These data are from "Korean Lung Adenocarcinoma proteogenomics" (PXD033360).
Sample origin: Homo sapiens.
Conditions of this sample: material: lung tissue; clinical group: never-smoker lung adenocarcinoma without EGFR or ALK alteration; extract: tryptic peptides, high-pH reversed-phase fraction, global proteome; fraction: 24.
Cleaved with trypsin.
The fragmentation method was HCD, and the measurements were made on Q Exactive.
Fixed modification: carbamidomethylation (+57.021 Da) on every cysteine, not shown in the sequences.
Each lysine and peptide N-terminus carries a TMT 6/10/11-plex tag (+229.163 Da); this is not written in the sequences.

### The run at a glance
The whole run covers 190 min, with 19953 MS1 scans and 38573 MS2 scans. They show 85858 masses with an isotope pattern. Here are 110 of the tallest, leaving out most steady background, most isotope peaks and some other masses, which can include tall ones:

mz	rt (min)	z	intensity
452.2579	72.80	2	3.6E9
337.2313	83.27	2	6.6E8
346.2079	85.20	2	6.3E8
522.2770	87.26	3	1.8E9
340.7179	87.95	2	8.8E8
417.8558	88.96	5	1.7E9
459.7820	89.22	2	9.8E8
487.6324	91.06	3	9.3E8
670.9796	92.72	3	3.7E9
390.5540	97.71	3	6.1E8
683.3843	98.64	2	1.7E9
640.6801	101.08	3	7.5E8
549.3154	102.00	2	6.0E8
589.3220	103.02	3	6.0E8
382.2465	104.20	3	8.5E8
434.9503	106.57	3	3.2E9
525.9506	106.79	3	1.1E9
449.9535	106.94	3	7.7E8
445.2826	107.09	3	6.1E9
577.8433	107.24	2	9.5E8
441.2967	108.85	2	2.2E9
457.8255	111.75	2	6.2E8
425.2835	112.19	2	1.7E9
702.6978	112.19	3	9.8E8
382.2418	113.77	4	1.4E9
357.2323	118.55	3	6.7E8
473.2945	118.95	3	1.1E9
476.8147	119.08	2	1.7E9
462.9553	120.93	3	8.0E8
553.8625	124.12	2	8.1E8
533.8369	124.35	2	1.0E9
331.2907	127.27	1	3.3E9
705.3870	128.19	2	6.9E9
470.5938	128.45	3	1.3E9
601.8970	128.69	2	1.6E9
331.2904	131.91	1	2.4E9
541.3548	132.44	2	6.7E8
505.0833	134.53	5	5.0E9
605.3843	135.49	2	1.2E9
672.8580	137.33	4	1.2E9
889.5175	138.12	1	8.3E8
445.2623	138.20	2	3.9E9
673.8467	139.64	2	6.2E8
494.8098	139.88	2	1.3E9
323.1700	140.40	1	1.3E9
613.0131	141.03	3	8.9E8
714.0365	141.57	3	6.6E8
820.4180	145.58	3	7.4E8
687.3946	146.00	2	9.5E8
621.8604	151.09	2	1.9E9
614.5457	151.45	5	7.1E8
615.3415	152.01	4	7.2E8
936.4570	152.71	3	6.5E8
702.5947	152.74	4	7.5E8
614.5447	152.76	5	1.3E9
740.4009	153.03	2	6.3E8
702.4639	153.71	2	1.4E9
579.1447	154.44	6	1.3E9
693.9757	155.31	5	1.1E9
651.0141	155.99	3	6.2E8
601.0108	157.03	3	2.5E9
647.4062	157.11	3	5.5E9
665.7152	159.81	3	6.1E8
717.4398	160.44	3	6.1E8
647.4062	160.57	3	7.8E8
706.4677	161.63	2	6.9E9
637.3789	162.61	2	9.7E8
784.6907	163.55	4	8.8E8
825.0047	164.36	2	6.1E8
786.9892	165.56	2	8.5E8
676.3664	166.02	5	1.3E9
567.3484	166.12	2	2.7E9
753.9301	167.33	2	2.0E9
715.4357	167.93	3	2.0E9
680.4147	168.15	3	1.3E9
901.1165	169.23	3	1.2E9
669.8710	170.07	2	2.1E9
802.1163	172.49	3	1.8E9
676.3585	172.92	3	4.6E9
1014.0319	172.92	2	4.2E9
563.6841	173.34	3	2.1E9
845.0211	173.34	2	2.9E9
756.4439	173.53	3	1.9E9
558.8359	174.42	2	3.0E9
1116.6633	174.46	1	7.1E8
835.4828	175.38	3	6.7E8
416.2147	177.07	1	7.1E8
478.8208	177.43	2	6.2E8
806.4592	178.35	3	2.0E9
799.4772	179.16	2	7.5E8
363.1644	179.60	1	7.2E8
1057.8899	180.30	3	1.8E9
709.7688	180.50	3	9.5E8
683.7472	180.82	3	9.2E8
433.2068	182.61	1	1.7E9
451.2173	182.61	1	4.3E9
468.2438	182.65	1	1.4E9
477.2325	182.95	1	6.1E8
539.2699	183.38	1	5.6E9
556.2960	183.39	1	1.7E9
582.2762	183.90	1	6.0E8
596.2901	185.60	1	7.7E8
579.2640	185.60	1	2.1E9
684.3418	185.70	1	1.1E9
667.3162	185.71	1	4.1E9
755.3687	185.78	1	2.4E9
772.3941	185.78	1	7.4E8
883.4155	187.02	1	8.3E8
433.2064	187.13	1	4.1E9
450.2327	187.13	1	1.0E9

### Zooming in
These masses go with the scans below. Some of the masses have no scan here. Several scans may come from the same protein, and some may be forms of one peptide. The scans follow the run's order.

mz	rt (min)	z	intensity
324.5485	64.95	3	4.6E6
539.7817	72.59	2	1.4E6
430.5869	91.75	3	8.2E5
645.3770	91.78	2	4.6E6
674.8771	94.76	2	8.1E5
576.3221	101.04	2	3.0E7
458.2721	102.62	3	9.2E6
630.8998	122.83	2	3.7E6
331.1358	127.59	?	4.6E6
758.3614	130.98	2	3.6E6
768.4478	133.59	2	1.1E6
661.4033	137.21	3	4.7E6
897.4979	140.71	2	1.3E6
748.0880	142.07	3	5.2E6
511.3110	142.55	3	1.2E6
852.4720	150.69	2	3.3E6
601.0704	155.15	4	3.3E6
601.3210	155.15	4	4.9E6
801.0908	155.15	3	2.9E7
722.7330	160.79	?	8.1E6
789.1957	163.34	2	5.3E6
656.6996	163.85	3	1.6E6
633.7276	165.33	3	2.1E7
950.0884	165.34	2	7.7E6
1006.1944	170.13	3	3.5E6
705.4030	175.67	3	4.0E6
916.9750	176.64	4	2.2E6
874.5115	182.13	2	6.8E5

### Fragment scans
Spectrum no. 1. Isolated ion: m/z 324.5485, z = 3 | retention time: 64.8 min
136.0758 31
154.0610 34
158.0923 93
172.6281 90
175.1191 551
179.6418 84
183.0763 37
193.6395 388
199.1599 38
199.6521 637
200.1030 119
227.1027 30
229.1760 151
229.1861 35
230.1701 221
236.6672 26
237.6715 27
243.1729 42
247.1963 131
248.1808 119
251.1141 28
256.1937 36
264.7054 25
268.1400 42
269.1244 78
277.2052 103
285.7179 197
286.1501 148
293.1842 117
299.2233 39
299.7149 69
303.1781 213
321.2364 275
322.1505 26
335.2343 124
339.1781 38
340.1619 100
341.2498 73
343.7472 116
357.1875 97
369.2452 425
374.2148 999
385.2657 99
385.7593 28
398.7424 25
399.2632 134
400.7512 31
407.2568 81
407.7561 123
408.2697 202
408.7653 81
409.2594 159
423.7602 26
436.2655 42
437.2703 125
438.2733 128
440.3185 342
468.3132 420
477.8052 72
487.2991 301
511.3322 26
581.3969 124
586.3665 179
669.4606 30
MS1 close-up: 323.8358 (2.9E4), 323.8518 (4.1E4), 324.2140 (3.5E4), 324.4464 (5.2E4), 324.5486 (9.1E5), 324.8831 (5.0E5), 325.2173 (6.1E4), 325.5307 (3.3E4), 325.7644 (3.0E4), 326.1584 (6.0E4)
First choice: RVIAGAR, 98%
Protein: Isoform Delta of Stromal cell-derived factor 1 (CXCL12, P48061-4)
Ions assigned: 158.0923: y1-NH3, 175.1191: y1, 193.6395: b1^2, 200.1030: int AGA, 230.1701: tag ion, 243.1729: b2^2, 286.1501: y3-NH3, 299.7149: b3^2, 303.1781: y3, 335.2343: b4^2, 357.1875: y4-NH3, 374.2148: y4, 399.2632: b6^2, 468.3132: b2-NH3, 487.2991: y5, 581.3969: b3-NH3, 586.3665: y6, 669.4606: b4

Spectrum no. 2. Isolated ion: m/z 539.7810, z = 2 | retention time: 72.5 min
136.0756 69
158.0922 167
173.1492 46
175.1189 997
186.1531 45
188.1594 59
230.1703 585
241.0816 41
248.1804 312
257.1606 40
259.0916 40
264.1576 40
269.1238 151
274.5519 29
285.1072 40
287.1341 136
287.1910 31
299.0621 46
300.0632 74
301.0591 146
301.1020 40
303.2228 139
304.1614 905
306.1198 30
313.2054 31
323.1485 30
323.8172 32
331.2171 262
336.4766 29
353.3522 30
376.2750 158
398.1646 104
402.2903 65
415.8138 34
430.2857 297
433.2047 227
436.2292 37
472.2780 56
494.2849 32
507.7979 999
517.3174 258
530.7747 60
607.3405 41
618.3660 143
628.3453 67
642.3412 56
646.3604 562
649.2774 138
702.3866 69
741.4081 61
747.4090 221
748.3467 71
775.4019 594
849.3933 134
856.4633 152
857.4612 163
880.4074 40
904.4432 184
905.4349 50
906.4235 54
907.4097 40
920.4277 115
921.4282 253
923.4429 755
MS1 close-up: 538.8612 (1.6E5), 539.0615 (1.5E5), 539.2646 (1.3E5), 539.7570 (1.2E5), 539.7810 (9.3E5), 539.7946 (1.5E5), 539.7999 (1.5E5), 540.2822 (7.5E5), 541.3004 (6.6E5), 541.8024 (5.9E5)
First choice: TVSEEER, 99%
Protein: Myosin light chain kinase, smooth muscle (MYLK, Q15746)
Ions assigned: 158.0922: y1-NH3, 175.1189: y1, 230.1703: tag ion, 241.0816: int EE-H2O, 259.0916: int EE, 287.1341: y2-NH3, 303.2228: a1, 304.1614: y2, 331.2171: b1, 402.2903: a2, 430.2857: b2, 433.2047: y3, 517.3174: b3, 530.7747: precursor-H2O^2, 618.3660: a4, 628.3453: b4-H2O, 646.3604: b4, 649.2774: y5, 747.4090: a5, 748.3467: y6, 775.4019: b5, 904.4432: b6

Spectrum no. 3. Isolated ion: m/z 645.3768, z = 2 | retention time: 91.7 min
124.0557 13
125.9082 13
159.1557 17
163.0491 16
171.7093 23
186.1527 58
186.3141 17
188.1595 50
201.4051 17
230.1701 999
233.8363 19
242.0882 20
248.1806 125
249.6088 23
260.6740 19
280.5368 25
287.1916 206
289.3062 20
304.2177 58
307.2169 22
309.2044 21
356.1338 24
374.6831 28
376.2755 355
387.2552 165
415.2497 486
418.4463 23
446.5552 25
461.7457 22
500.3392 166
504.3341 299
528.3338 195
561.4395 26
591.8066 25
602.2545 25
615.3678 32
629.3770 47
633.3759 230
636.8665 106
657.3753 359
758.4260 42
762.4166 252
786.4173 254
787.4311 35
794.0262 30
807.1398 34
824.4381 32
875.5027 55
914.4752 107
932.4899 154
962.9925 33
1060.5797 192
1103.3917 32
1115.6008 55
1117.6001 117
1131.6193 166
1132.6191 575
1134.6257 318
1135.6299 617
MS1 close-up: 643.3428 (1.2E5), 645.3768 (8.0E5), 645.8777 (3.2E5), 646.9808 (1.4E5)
First choice: GQIEEQK, 99%
Protein: Pre-mRNA-processing factor 6 (PRPF6, O94906)
Ions assigned: 230.1701: tag ion, 287.1916: b1, 376.2755: y1, 387.2552: a2, 415.2497: b2, 500.3392: a3, 504.3341: y2, 528.3338: b3, 615.3678: y3-H2O, 629.3770: a4, 633.3759: y3, 636.8665: precursor-NH3^2, 657.3753: b4, 758.4260: a5, 762.4166: y4, 786.4173: b5, 875.5027: y5, 914.4752: b6

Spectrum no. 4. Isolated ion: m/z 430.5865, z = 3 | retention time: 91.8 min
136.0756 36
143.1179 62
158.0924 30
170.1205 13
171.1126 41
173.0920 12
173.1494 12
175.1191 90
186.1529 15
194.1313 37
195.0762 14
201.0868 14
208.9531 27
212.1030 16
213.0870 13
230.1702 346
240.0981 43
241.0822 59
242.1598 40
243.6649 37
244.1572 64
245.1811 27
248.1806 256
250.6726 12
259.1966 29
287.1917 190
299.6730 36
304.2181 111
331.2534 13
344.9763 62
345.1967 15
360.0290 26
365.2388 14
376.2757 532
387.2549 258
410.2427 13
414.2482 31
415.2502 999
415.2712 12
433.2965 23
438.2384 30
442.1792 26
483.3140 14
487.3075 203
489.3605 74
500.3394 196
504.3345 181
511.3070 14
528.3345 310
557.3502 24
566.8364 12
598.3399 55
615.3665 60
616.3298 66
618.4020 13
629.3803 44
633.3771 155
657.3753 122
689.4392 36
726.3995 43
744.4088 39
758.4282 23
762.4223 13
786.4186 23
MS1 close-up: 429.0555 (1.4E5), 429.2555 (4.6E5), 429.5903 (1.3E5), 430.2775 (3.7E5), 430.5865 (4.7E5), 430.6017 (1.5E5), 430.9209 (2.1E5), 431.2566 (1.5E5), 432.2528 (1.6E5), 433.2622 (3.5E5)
The same neutral mass as scan 3, in a different charge state and at about the same time. Recurring here: that scan's b2, b3, b4, b5, y1, y2, y3 and y4.
First choice: GQIEEQK, 99%
Protein: Pre-mRNA-processing factor 6 (PRPF6, O94906)
Ions assigned: 230.1702: tag ion, 244.1572: y2-NH3^2, 259.1966: a1, 287.1917: b1, 376.2757: y1, 387.2549: a2, 415.2502: b2, 487.3075: y2-NH3, 500.3394: a3, 504.3345: y2, 511.3070: b3-NH3, 528.3345: b3, 615.3665: y3-H2O, 629.3803: a4, 633.3771: y3, 657.3753: b4, 744.4088: y4-H2O, 758.4282: a5, 762.4223: y4, 786.4186: b5

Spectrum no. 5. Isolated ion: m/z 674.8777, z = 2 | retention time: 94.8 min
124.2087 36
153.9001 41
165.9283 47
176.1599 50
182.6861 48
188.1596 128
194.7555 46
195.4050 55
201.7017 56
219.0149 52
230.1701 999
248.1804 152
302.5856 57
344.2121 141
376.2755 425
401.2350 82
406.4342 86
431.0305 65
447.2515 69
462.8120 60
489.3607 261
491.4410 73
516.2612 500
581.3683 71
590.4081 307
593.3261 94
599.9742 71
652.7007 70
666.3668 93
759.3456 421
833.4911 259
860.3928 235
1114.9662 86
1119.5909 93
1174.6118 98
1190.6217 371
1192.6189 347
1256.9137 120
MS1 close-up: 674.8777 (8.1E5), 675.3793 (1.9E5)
First choice: NGDQDTLK, 99%
Protein: Tumor necrosis factor receptor superfamily member 11B (TNFRSF11B, O00300)
Ions assigned: 230.1701: tag ion, 344.2121: b1, 376.2755: y1, 401.2350: b2, 489.3607: y2, 516.2612: b3, 590.4081: y3, 666.3668: precursor-NH3^2, 759.3456: b5, 833.4911: y5, 860.3928: b6

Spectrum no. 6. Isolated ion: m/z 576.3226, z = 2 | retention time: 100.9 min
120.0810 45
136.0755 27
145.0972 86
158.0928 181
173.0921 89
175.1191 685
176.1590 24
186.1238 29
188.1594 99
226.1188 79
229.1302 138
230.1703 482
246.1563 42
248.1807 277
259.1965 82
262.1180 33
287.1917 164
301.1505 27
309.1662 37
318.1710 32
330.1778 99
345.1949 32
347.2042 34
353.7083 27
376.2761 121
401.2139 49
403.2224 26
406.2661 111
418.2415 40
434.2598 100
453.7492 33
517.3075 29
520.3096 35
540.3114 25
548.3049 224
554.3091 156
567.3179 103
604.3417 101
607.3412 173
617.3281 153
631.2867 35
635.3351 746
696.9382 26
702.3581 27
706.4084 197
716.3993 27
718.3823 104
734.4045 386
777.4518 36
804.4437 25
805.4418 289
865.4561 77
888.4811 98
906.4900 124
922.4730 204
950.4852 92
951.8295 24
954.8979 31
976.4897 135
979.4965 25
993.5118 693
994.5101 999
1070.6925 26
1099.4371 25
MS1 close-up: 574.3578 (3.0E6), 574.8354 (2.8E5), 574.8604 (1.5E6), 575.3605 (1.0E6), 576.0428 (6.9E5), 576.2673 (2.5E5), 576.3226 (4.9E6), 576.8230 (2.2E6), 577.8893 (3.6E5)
First choice: GFNSVATAR, 99%
Protein: Epoxide hydrolase 1 (EPHX1, P07099)
Ions assigned: 120.0810: imm(F), 145.0972: int AT-CO, 158.0928: y1-NH3, 173.0921: int AT, 175.1191: y1, 229.1302: y2-NH3, 230.1703: tag ion, 246.1563: y2, 259.1965: a1, 262.1180: int FN, 287.1917: b1, 301.1505: int NSV, 330.1778: y3-NH3, 347.2042: y3, 401.2139: y4-NH3, 406.2661: a2, 418.2415: y4, 434.2598: b2, 517.3075: y5, 520.3096: a3, 548.3049: b3, 567.3179: precursor-H2O^2, 604.3417: y6, 607.3412: a4, 617.3281: b4-H2O, 635.3351: b4, 706.4084: a5, 716.3993: b5-H2O, 718.3823: y7, 734.4045: b5, 777.4518: a6, 805.4418: b6, 865.4561: y8, 888.4811: b7-H2O, 906.4900: b7

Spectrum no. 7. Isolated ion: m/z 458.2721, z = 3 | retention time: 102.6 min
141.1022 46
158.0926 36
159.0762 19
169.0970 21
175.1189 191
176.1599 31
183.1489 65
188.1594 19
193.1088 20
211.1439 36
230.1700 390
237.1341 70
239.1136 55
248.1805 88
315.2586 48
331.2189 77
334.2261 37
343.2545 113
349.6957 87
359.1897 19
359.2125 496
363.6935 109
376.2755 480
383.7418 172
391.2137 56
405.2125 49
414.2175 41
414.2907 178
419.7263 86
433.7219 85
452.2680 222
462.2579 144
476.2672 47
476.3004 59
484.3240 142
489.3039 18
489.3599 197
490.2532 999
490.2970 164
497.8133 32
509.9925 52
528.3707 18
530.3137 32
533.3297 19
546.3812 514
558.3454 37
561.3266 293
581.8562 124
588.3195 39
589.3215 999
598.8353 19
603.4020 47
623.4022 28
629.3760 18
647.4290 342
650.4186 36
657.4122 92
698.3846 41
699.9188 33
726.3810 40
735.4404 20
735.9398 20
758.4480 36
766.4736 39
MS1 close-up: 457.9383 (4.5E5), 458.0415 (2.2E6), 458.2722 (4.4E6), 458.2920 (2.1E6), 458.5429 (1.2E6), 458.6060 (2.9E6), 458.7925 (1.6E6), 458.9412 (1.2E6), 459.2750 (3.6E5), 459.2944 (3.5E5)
First choice: EMVHTGLK, 99%
Protein: Adenylyl cyclase-associated protein 1 (CAP1, Q01518)
Ions assigned: 159.0762: int TG, 230.1700: tag ion, 237.1341: int VH, 239.1136: int HT, 331.2189: a1, 359.2125: b1, 363.6935: b4^2, 376.2755: y1, 383.7418: y5-H2O^2, 405.2125: b5-H2O^2, 414.2175: b5^2, 433.7219: b6-H2O^2, 452.2680: precursor-H2O^3, 462.2579: a2, 489.3599: y2, 490.2532: b2, 528.3707: y3-H2O, 546.3812: y3, 561.3266: a3, 589.3215: b3, 647.4290: y4, 698.3846: a4, 726.3810: b4, 766.4736: y5-H2O

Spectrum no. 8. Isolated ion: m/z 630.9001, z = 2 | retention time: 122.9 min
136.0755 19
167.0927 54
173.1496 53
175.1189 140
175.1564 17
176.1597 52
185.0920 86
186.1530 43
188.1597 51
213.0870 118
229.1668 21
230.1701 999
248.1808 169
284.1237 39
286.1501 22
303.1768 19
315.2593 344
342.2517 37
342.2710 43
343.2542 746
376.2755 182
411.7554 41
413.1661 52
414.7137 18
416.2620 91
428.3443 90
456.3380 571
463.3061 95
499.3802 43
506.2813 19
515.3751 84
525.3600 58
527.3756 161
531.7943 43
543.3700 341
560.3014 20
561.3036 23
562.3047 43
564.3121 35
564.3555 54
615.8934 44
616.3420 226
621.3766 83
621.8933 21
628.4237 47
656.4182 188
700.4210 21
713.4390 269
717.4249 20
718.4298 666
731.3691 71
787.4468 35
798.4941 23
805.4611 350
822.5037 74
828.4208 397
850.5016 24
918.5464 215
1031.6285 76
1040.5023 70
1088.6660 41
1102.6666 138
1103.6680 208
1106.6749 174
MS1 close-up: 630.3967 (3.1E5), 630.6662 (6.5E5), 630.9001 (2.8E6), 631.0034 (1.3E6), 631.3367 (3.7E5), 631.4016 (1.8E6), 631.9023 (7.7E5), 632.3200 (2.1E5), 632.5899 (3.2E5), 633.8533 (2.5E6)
First choice: LLSPGTSK, 99%
Protein: Intersectin-1 (ITSN1, Q15811)
Ions assigned: 185.0920: int SP, 230.1701: tag ion, 315.2593: a1, 343.2542: b1, 376.2755: y1, 428.3443: a2, 456.3380: b2, 463.3061: y2, 515.3751: a3, 525.3600: b3-H2O, 543.3700: b3, 564.3555: y3, 621.3766: y4, 621.8933: precursor-H2O^2, 700.4210: y5-H2O, 718.4298: y5, 787.4468: y6-H2O, 798.4941: b6, 805.4611: y6, 918.5464: y7
Looks chimeric with: LLAEGHPDPDAELQR, charge 3, m/z 630.67; its peaks: 175.1189: y1, 303.1768: y2, 416.2620: y3, 527.3756: b3, 616.3420: y5, 656.4182: b4, 713.4390: b5, 731.3691: y6, 828.4208: y7, 850.5016: b6, 1040.5023: y9

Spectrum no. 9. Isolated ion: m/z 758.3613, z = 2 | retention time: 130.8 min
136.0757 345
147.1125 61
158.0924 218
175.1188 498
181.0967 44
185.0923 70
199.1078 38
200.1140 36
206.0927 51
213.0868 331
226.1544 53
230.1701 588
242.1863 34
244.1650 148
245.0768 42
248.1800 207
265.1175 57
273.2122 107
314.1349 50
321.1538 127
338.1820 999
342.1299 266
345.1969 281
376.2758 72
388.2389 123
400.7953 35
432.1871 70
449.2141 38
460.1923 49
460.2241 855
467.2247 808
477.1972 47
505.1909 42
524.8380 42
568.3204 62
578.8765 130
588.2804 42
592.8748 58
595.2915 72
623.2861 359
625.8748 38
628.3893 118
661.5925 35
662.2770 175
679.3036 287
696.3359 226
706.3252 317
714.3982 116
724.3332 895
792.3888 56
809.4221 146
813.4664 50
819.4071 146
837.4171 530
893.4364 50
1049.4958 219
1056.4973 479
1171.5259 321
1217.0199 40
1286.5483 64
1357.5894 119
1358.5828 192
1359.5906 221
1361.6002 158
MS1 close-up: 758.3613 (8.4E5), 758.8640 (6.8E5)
First choice: DDYTIPDEYR, 99%
Protein: Matrin-3 (MATR3, P43243)
Ions assigned: 136.0757: imm(Y), 158.0924: y1-NH3, 175.1188: y1, 185.0923: int PD-CO, 213.0868: int PD, 230.1701: tag ion, 245.0768: int DE, 265.1175: int YT, 321.1538: y2-NH3, 338.1820: y2, 342.1299: int PDE, 345.1969: b1, 449.2141: y3-H2O, 460.2241: b2, 467.2247: y3, 505.1909: int PDEY, 595.2915: a3, 623.2861: b3, 662.2770: y5-NH3, 679.3036: y5, 696.3359: a4, 706.3252: b4-H2O, 724.3332: b4, 792.3888: y6, 809.4221: a5, 819.4071: b5-H2O, 837.4171: b5, 893.4364: y7, 1049.4958: b7, 1056.4973: y8, 1171.5259: y9

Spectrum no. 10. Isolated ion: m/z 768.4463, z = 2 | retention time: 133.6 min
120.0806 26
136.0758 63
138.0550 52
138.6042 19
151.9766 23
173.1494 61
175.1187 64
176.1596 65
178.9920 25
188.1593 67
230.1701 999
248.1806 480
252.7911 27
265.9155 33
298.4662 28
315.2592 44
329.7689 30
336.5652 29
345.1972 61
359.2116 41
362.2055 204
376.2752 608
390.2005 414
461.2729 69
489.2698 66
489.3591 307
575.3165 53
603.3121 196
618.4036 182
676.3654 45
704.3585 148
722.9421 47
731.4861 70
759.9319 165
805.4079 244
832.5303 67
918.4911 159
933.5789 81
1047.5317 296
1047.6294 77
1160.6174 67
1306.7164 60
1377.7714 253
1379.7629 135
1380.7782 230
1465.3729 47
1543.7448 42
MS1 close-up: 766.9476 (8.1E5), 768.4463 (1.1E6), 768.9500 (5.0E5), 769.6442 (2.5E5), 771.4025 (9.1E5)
First choice: CVNTTLQ(+0.98)IK, 99%
Protein: Adenylyl cyclase-associated protein 1 (CAP1, Q01518)
Ions assigned: 230.1701: tag ion, 362.2055: a1, 376.2752: y1, 390.2005: b1, 461.2729: a2, 489.2698: b2, 489.3591: y2, 575.3165: a3, 603.3121: b3, 618.4036: y3, 676.3654: a4, 704.3585: b4, 731.4861: y4, 759.9319: precursor-NH3^2, 805.4079: b5, 832.5303: y5, 918.4911: b6, 933.5789: y6, 1047.5317: b7, 1047.6294: y7, 1160.6174: b8

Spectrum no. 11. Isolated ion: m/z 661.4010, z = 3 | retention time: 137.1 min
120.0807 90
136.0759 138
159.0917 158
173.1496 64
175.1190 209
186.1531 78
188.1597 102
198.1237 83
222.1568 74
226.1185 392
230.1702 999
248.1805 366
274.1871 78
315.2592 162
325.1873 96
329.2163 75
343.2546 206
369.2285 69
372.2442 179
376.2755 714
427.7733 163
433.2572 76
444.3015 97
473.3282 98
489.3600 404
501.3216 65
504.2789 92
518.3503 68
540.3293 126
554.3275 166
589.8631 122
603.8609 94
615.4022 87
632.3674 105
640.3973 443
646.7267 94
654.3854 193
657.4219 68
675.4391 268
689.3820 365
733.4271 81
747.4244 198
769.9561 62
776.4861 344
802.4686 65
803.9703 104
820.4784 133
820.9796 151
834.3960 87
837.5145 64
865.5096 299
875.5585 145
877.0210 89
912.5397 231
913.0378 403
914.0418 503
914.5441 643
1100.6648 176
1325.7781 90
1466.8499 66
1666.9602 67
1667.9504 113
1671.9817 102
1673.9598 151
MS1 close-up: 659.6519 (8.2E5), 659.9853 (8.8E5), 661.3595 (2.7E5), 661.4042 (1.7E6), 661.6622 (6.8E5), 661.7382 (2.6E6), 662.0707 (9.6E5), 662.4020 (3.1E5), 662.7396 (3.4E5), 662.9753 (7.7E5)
First choice: ITGRPQPQVTWLK, 99%
Protein: Myosin light chain kinase, smooth muscle (MYLK, Q15746)
Ions assigned: 159.0917: imm(W), 198.1237: int PQ-CO, 226.1185: int PQ, 230.1702: tag ion, 315.2592: a1, 325.1873: int PQV, 329.2163: b4^2, 343.2546: b1, 369.2285: b5-NH3^2, 376.2755: y1, 433.2572: b6-NH3^2, 444.3015: b2, 473.3282: a3, 489.3600: y2, 501.3216: b3, 554.3275: b8^2, 603.8609: b9^2, 640.3973: b4-NH3, 654.3854: b10^2, 657.4219: b4, 675.4391: y3, 747.4244: b11^2, 769.9561: y11^2, 776.4861: y4, 803.9703: b12^2, 820.4784: y12^2, 820.9796: y12^2 isotope, 865.5096: b6-NH3, 875.5585: y5, 1100.6648: y7, 1325.7781: y9

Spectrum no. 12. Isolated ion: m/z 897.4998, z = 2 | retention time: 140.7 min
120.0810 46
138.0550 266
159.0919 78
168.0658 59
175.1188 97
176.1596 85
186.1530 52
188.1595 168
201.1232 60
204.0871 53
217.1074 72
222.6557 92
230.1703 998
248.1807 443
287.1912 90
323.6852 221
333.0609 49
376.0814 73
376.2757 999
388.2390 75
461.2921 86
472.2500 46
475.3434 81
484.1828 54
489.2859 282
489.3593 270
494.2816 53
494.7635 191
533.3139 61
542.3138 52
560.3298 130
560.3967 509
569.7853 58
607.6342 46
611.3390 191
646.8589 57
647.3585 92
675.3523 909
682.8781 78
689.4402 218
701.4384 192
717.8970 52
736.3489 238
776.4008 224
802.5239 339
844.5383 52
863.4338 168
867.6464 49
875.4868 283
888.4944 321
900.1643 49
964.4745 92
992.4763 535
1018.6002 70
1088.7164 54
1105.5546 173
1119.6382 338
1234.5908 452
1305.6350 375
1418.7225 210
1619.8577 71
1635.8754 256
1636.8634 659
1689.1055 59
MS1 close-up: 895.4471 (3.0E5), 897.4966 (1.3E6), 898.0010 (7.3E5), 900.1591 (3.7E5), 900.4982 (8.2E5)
First choice: GTTADTSELEALK, 99%
Protein: Isoform 3 of Formin-1 (FMN1, Q68DA7-3)
Ions assigned: 230.1703: tag ion, 287.1912: b1, 376.2757: y1, 388.2390: b2, 461.2921: a3, 489.2859: b3, 489.3593: y2, 542.3138: b4-H2O, 560.3298: b4, 560.3967: y3, 647.3585: a5, 675.3523: b5, 689.4402: y4, 776.4008: b6, 802.5239: y5, 863.4338: b7, 888.4944: precursor-H2O^2, 964.4745: a8, 992.4763: b8, 1018.6002: y7, 1105.5546: b9, 1119.6382: y8, 1234.5908: b10, 1305.6350: b11, 1418.7225: b12

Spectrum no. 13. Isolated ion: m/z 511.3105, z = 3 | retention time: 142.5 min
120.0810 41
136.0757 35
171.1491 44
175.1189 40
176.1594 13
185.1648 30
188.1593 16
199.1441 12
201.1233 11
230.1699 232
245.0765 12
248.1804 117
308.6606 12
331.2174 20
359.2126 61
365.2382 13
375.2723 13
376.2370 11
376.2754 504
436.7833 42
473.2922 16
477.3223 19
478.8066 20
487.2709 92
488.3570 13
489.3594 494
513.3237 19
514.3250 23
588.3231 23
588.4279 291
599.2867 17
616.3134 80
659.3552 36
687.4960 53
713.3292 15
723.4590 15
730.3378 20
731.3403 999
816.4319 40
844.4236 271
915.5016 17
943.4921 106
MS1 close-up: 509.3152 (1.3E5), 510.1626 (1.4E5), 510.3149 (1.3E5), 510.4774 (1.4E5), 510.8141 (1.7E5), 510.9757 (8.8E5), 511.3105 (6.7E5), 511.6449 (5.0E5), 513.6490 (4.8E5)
First choice: EQEDIVVLK selected as M+1, 99%
Protein: Intersectin-1 (ITSN1, Q15811)
Ions assigned: 171.1491: int VV-CO, 199.1441: int VV, 230.1699: tag ion, 245.0765: int ED, 331.2174: a1, 359.2126: b1, 376.2754: y1, 487.2709: b2, 489.3594: y2, 588.3231: a3, 588.4279: y3, 599.2867: b3-NH3, 616.3134: b3, 687.4960: y4, 713.3292: b4-H2O, 731.3403: b4, 816.4319: a5, 844.4236: b5, 915.5016: a6, 943.4921: b6

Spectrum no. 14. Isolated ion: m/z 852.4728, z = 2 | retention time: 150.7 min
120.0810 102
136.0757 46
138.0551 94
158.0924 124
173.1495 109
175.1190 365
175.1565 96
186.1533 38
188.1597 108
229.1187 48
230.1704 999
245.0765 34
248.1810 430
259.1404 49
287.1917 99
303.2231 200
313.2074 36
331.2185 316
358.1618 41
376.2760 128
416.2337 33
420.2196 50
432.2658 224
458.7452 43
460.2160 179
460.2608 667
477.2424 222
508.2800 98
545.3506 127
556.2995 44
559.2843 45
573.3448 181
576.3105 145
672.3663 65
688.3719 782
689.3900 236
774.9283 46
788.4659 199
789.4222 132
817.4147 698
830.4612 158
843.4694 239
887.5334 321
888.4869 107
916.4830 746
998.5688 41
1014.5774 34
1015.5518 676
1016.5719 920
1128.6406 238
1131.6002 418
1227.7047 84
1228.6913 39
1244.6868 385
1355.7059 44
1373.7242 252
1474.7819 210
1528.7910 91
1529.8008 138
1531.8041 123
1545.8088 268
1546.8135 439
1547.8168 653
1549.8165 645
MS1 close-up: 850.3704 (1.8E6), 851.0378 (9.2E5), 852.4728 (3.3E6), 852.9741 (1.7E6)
First choice: TEIDEVVLVGGSTR, 99%
Protein: Heat shock 70 kDa protein 13 (HSPA13, P48723)
Ions assigned: 158.0924: y1-NH3, 175.1190: y1, 229.1187: int ID, 230.1704: tag ion, 245.0765: int DE, 259.1404: y2-NH3, 303.2231: a1, 331.2185: b1, 358.1618: int EID, 420.2196: y4, 432.2658: a2, 460.2160: y5-NH3, 460.2608: b2, 477.2424: y5, 545.3506: a3, 559.2843: y6-NH3, 573.3448: b3, 576.3105: y6, 672.3663: y7-NH3, 688.3719: b4, 689.3900: y7, 788.4659: y8, 789.4222: a5, 817.4147: b5, 843.4694: precursor-H2O^2, 887.5334: y9, 888.4869: a6, 916.4830: b6, 998.5688: y10-H2O, 1015.5518: b7, 1016.5719: y10, 1128.6406: b8, 1131.6002: y11, 1227.7047: b9, 1244.6868: y12, 1355.7059: y13-H2O, 1373.7242: y13

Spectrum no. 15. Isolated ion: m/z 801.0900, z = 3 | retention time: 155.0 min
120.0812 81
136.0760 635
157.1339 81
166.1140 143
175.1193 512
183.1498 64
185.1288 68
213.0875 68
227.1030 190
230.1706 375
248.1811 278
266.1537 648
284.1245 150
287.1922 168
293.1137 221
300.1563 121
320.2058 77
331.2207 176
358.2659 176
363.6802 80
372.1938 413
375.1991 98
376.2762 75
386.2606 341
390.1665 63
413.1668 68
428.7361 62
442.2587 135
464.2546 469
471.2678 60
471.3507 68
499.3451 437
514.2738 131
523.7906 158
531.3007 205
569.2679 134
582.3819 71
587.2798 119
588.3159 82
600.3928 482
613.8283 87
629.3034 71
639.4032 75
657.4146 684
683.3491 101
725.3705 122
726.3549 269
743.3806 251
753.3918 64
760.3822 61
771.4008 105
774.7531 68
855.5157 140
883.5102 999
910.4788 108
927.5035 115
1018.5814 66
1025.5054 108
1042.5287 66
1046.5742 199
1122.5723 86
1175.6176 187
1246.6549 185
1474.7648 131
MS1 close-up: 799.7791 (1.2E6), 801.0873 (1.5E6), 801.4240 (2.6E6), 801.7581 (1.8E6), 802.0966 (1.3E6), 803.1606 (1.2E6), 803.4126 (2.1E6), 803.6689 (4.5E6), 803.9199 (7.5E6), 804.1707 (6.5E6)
First choice: GVLTGPEYEALDALPDAERR, 99%
Protein: Nucleolar protein 3 (NOL3, O60936)
Ions assigned: 136.0760: imm(Y), 157.1339: int AL-CO, 166.1140: y2^2, 175.1193: y1, 185.1288: int AL, 213.0875: int PD, 227.1030: int PE, 230.1706: tag ion, 266.1537: y4^2, 284.1245: int GPE, 287.1922: b1, 293.1137: int EY, 300.1563: int ALD, 331.2207: y2, 358.2659: a2, 363.6802: y6-NH3^2, 372.1938: y6^2, 386.2606: b2, 390.1665: int PEY, 413.1668: int PDAE, 428.7361: y7^2, 464.2546: y8^2, 471.3507: a3, 499.3451: b3, 514.2738: y4-NH3, 531.3007: y4, 569.2679: int PDAER, 582.3819: b4-H2O, 600.3928: b4, 613.8283: y11^2, 629.3034: y5-NH3, 639.4032: b5-H2O, 657.4146: b5, 725.3705: y6-H2O, 726.3549: y6-NH3, 743.3806: y6, 855.5157: a7, 883.5102: b7, 910.4788: y8-NH3, 927.5035: y8, 1018.5814: a8, 1025.5054: y9-NH3, 1042.5287: y9, 1046.5742: b8, 1175.6176: b9, 1246.6549: b10, 1474.7648: b12

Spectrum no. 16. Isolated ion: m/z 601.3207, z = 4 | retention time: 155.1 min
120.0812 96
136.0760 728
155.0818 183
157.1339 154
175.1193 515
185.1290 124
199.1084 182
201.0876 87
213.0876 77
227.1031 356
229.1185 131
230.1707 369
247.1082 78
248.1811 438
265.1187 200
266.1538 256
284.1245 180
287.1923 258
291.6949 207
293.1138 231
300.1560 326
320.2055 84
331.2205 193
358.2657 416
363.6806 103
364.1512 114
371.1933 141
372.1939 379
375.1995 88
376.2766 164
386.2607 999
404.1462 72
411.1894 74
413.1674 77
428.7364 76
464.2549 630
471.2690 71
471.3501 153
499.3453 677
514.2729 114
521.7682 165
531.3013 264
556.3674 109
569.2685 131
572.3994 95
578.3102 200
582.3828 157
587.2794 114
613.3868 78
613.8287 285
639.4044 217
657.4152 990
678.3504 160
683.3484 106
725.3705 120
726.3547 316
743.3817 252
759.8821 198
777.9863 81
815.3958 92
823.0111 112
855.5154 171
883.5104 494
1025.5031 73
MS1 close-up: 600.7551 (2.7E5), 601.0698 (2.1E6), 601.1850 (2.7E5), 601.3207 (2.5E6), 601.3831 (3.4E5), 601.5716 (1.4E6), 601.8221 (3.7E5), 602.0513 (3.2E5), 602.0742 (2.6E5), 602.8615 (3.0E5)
First choice: GVLTGPEYEALDALPDAERR selected as M+1, 99%
Protein: Nucleolar protein 3 (NOL3, O60936)
Ions assigned: 136.0760: imm(Y), 155.0818: int GP, 157.1339: int AL-CO, 175.1193: y1, 185.1290: int AL, 199.1084: int PE-CO, 201.0876: int EA, 213.0876: int PD, 227.1031: int PE, 229.1185: int LD, 230.1707: tag ion, 265.1187: int EY-CO, 266.1538: y4^2, 284.1245: int GPE, 287.1923: b1, 293.1138: int EY, 300.1560: int ALD, 331.2205: y2, 358.2657: a2, 363.6806: y6-NH3^2, 364.1512: int YEA, 371.1933: int ALDA, 372.1939: y6^2, 386.2607: b2, 413.1674: int PDAE, 428.7364: y7^2, 464.2549: y8^2, 471.3501: a3, 499.3453: b3, 514.2729: y4-NH3, 521.7682: y9^2, 531.3013: y4, 569.2685: int PDAER, 578.3102: y10^2, 582.3828: b4-H2O, 613.8287: y11^2, 639.4044: b5-H2O, 657.4152: b5, 678.3504: y12^2, 725.3705: y6-H2O, 726.3547: y6-NH3, 743.3817: y6, 759.8821: y13^2, 815.3958: y14-H2O^2, 855.5154: a7, 883.5104: b7, 1025.5031: y9-NH3

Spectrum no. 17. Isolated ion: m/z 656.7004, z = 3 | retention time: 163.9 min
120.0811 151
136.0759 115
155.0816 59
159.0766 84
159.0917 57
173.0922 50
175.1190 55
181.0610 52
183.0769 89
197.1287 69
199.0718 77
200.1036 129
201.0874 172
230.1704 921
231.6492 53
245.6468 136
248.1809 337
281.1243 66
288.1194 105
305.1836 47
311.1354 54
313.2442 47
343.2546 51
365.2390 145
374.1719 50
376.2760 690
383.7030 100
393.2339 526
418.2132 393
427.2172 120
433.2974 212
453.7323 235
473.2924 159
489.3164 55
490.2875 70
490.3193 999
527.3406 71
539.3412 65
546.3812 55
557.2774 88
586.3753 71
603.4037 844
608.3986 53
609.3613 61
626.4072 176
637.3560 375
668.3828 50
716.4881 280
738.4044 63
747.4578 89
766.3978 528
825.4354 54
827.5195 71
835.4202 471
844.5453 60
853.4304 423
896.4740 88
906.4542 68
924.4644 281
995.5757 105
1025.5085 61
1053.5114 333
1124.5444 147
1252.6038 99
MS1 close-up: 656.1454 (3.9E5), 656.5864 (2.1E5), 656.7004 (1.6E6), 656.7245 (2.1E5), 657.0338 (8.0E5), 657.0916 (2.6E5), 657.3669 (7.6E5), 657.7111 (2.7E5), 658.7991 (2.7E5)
First choice: YPFESAEAQLLNK, 99%
Protein: Ribonucleoside-diphosphate reductase large subunit (RRM1, P23921)
Ions assigned: 120.0811: imm(F), 136.0759: imm(Y), 159.0766: int SA, 173.0922: int AE-CO, 183.0769: int AE-H2O, 200.1036: int AQ, 201.0874: int AE, 230.1704: tag ion, 288.1194: int ESA, 365.2390: a1, 374.1719: int PFE, 376.2760: y1, 393.2339: b1, 473.2924: y2-NH3, 490.2875: b2, 490.3193: y2, 586.3753: y3-NH3, 603.4037: y3, 609.3613: a3, 637.3560: b3, 716.4881: y4, 738.4044: a4, 766.3978: b4, 825.4354: a5, 827.5195: y5-NH3, 835.4202: b5-H2O, 844.5453: y5, 853.4304: b5, 896.4740: a6, 906.4542: b6-H2O, 924.4644: b6, 1025.5085: a7, 1053.5114: b7, 1124.5444: b8, 1252.6038: b9

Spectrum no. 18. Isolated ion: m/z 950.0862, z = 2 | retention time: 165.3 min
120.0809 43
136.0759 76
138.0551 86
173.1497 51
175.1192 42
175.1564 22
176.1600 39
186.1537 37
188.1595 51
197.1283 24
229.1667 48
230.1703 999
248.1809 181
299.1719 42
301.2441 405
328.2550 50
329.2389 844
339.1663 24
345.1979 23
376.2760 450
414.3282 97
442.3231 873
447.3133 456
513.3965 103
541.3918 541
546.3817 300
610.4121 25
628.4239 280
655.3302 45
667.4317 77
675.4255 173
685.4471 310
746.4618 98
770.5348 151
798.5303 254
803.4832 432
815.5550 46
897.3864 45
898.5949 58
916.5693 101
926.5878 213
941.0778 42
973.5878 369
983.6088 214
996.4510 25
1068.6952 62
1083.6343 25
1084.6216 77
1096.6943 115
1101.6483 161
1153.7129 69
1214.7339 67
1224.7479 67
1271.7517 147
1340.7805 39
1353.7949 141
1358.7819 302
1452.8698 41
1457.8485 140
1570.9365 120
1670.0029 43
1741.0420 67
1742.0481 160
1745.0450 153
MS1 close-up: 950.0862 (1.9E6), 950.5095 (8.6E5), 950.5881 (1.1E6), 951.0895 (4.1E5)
First choice: VLVSGLQGLGAEVAK, 99%
Protein: Ubiquitin-like modifier-activating enzyme 7 (UBA7, P41226)
Ions assigned: 230.1703: tag ion, 299.1719: int GLQ, 301.2441: a1, 329.2389: b1, 376.2760: y1, 414.3282: a2, 442.3231: b2, 447.3133: y2, 513.3965: a3, 541.3918: b3, 546.3817: y3, 610.4121: b4-H2O, 628.4239: b4, 667.4317: b5-H2O, 675.4255: y4, 685.4471: b5, 746.4618: y5, 770.5348: a6, 798.5303: b6, 803.4832: y6, 898.5949: a7, 916.5693: y7, 926.5878: b7, 941.0778: precursor-H2O^2, 973.5878: y8, 983.6088: b8, 1068.6952: a9, 1083.6343: y9-H2O, 1084.6216: y9-NH3, 1096.6943: b9, 1101.6483: y9, 1153.7129: b10, 1214.7339: y10, 1224.7479: b11, 1271.7517: y11, 1340.7805: y12-H2O, 1353.7949: b12, 1358.7819: y12, 1452.8698: b13, 1457.8485: y13, 1570.9365: y14

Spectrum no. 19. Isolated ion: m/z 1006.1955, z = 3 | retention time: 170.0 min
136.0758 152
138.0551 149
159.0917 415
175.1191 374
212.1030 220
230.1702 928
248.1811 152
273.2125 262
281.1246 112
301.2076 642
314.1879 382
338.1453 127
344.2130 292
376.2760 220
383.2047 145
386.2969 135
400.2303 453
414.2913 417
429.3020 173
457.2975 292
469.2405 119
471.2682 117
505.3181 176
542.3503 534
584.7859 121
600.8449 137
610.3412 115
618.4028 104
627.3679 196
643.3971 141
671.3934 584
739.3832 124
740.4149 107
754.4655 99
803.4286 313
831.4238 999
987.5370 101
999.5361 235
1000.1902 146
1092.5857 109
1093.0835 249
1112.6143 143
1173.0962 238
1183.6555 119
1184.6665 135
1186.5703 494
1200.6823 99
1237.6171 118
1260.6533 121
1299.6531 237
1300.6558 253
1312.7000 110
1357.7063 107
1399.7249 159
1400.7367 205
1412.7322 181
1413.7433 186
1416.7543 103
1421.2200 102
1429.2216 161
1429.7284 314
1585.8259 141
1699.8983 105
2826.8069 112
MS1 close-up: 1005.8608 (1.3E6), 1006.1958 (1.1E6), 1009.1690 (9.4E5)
First choice: ALQECPNSGILWSEAIFLEARPQR selected as M+2, 99%
Protein: Pre-mRNA-processing factor 6 (PRPF6, O94906)
Ions assigned: 159.0917: imm(W), 175.1191: y1, 212.1030: int PN, 230.1702: tag ion, 273.2125: a1, 301.2076: b1, 314.1879: y5^2, 383.2047: y3-NH3, 386.2969: a2, 400.2303: y3, 414.2913: b2, 469.2405: int PNSGI, 542.3503: b3, 600.8449: y10^2, 610.3412: y5-NH3, 627.3679: y5, 643.3971: a4, 671.3934: b4, 739.3832: y6-NH3, 803.4286: a5, 831.4238: b5, 1092.5857: y19^2, 1093.0835: y19^2 isotope, 1112.6143: y9-NH3, 1183.6555: y10-NH3, 1184.6665: y10-NH3 isotope, 1186.5703: b9, 1200.6823: y10, 1299.6531: b10, 1300.6558: b10 isotope, 1312.7000: y11-NH3, 1399.7249: y12-NH3, 1400.7367: y12-NH3 isotope, 1412.7322: b11, 1413.7433: b11 isotope, 1416.7543: y12, 1585.8259: y13-NH3

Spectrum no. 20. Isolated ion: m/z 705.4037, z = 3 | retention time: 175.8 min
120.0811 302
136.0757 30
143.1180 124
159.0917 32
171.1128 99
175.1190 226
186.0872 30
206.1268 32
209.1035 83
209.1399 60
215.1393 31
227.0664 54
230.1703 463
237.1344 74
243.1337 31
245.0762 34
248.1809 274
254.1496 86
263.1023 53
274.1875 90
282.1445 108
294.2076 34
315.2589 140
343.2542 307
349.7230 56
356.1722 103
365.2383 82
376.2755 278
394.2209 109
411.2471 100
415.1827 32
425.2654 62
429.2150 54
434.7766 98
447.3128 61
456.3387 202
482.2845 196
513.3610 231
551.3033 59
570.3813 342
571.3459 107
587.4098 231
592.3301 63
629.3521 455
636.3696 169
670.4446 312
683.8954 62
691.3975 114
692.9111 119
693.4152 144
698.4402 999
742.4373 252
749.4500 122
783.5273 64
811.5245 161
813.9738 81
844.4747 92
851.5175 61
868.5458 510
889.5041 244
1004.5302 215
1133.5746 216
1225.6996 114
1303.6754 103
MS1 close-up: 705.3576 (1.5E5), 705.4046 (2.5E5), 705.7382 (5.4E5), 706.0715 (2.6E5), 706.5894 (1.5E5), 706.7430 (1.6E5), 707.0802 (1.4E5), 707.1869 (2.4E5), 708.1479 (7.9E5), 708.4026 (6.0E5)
First choice: LLGGQIGLEDFIFAHVR, 99%
Protein: PDZ domain-containing protein GIPC3 (GIPC3, Q8TF64)
Ions assigned: 120.0811: imm(F), 143.1180: int LG-CO, 171.1128: int LG, 175.1190: y1, 186.0872: int GQ, 206.1268: y3^2, 209.1035: int AH, 209.1399: int HV-CO, 215.1393: int LE-CO, 227.0664: int ED-H2O, 230.1703: tag ion, 237.1344: int HV, 243.1337: int LE, 245.0762: int ED, 263.1023: int DF, 274.1875: y2, 315.2589: a1, 343.2542: b1, 356.1722: int FAH, 394.2209: y3-NH3, 411.2471: y3, 415.1827: int GLED, 456.3387: b2, 482.2845: y4, 513.3610: b3, 570.3813: b4, 629.3521: y5, 670.4446: a5, 698.4402: b5, 742.4373: y6, 783.5273: a6, 811.5245: b6, 851.5175: b7-NH3, 868.5458: b7, 889.5041: y7, 1004.5302: y8, 1133.5746: y9, 1225.6996: b10, 1303.6754: y11

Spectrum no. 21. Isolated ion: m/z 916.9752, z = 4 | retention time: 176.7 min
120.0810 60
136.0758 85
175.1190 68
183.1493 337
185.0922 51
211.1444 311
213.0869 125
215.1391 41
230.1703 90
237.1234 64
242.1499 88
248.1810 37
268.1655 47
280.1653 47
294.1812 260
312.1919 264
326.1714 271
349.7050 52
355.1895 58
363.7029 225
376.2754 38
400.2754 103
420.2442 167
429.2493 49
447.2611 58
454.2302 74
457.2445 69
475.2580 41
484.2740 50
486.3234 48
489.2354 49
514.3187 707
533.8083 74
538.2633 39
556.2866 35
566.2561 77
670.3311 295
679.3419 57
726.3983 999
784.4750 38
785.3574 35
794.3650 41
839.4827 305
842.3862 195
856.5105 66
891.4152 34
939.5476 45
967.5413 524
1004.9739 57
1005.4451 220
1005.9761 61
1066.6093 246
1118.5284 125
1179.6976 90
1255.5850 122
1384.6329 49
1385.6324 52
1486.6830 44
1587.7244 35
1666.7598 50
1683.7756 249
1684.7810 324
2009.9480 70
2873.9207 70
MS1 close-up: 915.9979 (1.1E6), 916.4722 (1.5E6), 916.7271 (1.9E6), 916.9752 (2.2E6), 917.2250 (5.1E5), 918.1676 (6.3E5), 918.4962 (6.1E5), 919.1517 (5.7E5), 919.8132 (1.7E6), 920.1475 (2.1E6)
First choice: GLNPDLQVIPLTYPLDPTTEHIYGDNFFSR selected as M+3, 99%
Protein: Ubiquitin-like modifier-activating enzyme 7 (UBA7, P41226)
Ions assigned: 120.0810: imm(F), 136.0758: imm(Y), 175.1190: y1, 183.1493: int IP-CO, 185.0922: int PD-CO, 211.1444: int IP, 213.0869: int PD, 215.1391: int LT, 230.1703: tag ion, 242.1499: int LQ, 294.1812: int PLT-H2O, 312.1919: int PLT, 326.1714: int PDL, 400.2754: b2, 454.2302: int PDLQ, 475.2580: int PLTY, 486.3234: a3, 489.2354: int YPLD, 514.3187: b3, 556.2866: y4, 566.2561: int PTTEH, 670.3311: y5, 679.3419: int PTTEHI, 726.3983: b5, 785.3574: y6, 839.4827: b6, 842.3862: y7, 939.5476: a7, 967.5413: b7, 1004.9739: y17^2, 1005.4451: y8, 1066.6093: b8, 1118.5284: y9, 1179.6976: b9, 1255.5850: y10, 1384.6329: y11, 1385.6324: y11 isotope, 1666.7598: y14-NH3, 1683.7756: y14, 1684.7810: y14 isotope

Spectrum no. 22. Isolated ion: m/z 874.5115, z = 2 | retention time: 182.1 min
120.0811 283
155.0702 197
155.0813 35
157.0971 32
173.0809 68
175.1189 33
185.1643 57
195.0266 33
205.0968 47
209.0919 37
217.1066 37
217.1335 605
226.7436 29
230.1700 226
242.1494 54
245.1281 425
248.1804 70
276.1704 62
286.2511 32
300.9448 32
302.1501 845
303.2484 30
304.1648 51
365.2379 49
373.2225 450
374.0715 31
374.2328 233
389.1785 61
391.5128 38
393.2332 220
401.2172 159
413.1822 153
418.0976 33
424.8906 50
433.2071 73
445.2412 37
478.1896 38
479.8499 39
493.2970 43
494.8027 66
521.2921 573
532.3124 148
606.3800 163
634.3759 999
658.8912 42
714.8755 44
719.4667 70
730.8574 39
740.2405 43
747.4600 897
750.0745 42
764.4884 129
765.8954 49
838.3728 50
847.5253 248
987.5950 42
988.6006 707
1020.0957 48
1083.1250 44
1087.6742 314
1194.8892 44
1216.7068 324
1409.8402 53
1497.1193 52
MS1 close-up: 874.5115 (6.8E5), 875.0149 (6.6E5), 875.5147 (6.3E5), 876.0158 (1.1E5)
First choice: YQLLQLVEPFGVI, 99%
Protein: Matrin-3 (MATR3, P43243)
Ions assigned: 120.0811: imm(F), 157.0971: int GV, 205.0968: int FG, 217.1335: int PF-CO, 230.1700: tag ion, 242.1494: int QL, 245.1281: int PF, 302.1501: int PFG, 304.1648: int FGV, 365.2379: a1, 393.2332: b1, 401.2172: int PFGV, 493.2970: a2, 521.2921: b2, 532.3124: y5, 606.3800: a3, 634.3759: b3, 719.4667: a4, 747.4600: b4, 988.6006: b6, 1087.6742: b7, 1216.7068: b8

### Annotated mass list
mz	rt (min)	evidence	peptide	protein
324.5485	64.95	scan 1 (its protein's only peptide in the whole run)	RVIAGAR	CXCL12 (rests on one peptide)
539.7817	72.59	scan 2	TVSEEER	MYLK
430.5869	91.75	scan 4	GQIEEQK	PRPF6
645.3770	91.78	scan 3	GQIEEQK	PRPF6
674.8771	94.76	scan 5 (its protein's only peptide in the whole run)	NGDQDTLK	TNFRSF11B (rests on one peptide)
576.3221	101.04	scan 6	GFNSVATAR	EPHX1
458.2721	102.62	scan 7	EMVHTGLK	CAP1
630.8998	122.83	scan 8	LLSPGTSK	ITSN1
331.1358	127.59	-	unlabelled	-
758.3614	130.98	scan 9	DDYTIPDEYR	MATR3
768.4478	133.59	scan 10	CVNTTLQ(+0.98)IK	CAP1
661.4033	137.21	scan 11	ITGRPQPQVTWLK	MYLK
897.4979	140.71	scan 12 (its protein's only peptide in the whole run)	GTTADTSELEALK	FMN1 (rests on one peptide)
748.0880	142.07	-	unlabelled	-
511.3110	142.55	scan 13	EQEDIVVLK selected as M+1	ITSN1
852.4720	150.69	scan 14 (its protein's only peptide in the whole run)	TEIDEVVLVGGSTR	HSPA13 (rests on one peptide)
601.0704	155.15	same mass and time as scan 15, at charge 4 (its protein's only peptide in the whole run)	GVLTGPEYEALDALPDAERR	NOL3 (rests on one peptide)
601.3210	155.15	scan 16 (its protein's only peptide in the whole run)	GVLTGPEYEALDALPDAERR selected as M+1	NOL3 (rests on one peptide)
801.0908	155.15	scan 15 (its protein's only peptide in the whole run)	GVLTGPEYEALDALPDAERR	NOL3 (rests on one peptide)
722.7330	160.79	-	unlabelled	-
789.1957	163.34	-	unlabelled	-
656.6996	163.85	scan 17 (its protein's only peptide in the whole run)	YPFESAEAQLLNK	RRM1 (rests on one peptide)
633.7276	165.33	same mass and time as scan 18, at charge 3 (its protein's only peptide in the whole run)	VLVSGLQGLGAEVAK	UBA7 (rests on one peptide)
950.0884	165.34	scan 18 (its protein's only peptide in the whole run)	VLVSGLQGLGAEVAK	UBA7 (rests on one peptide)
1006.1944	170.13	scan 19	ALQECPNSGILWSEAIFLEARPQR selected as M+2	PRPF6
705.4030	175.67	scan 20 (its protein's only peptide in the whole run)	LLGGQIGLEDFIFAHVR	GIPC3 (rests on one peptide)
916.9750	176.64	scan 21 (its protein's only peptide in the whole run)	GLNPDLQVIPLTYPLDPTTEHIYGDNFFSR selected as M+3	UBA7 (rests on one peptide)
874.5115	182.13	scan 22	YQLLQLVEPFGVI	MATR3

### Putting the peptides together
- Scans 2 and 11: 2 peptides of Myosin light chain kinase, smooth muscle (MYLK, Q15746). These scans cover residues 184-196 and 937-943 of its 1914 residues.
- Scans 3, 4 and 19: 2 peptides of Pre-mRNA-processing factor 6 (PRPF6, O94906). These scans cover residues 716-722 and 803-826 of its 941 residues.
- Scans 7 and 10: 2 peptides of Adenylyl cyclase-associated protein 1 (CAP1, Q01518). These scans cover residues 74-81 and 356-364 of its 475 residues.
- Scans 8 and 13: 2 peptides of Intersectin-1 (ITSN1, Q15811). These scans cover residues 464-472 and 1135-1142 of its 1721 residues.
- Scans 9 and 22: 2 peptides of Matrin-3 (MATR3, P43243). These scans cover residues 413-425 and 771-780 of its 847 residues.
- Scans 18 and 21: 2 peptides of Ubiquitin-like modifier-activating enzyme 7 (UBA7, P41226). These scans cover residues 35-49 and 502-531 of its 1012 residues.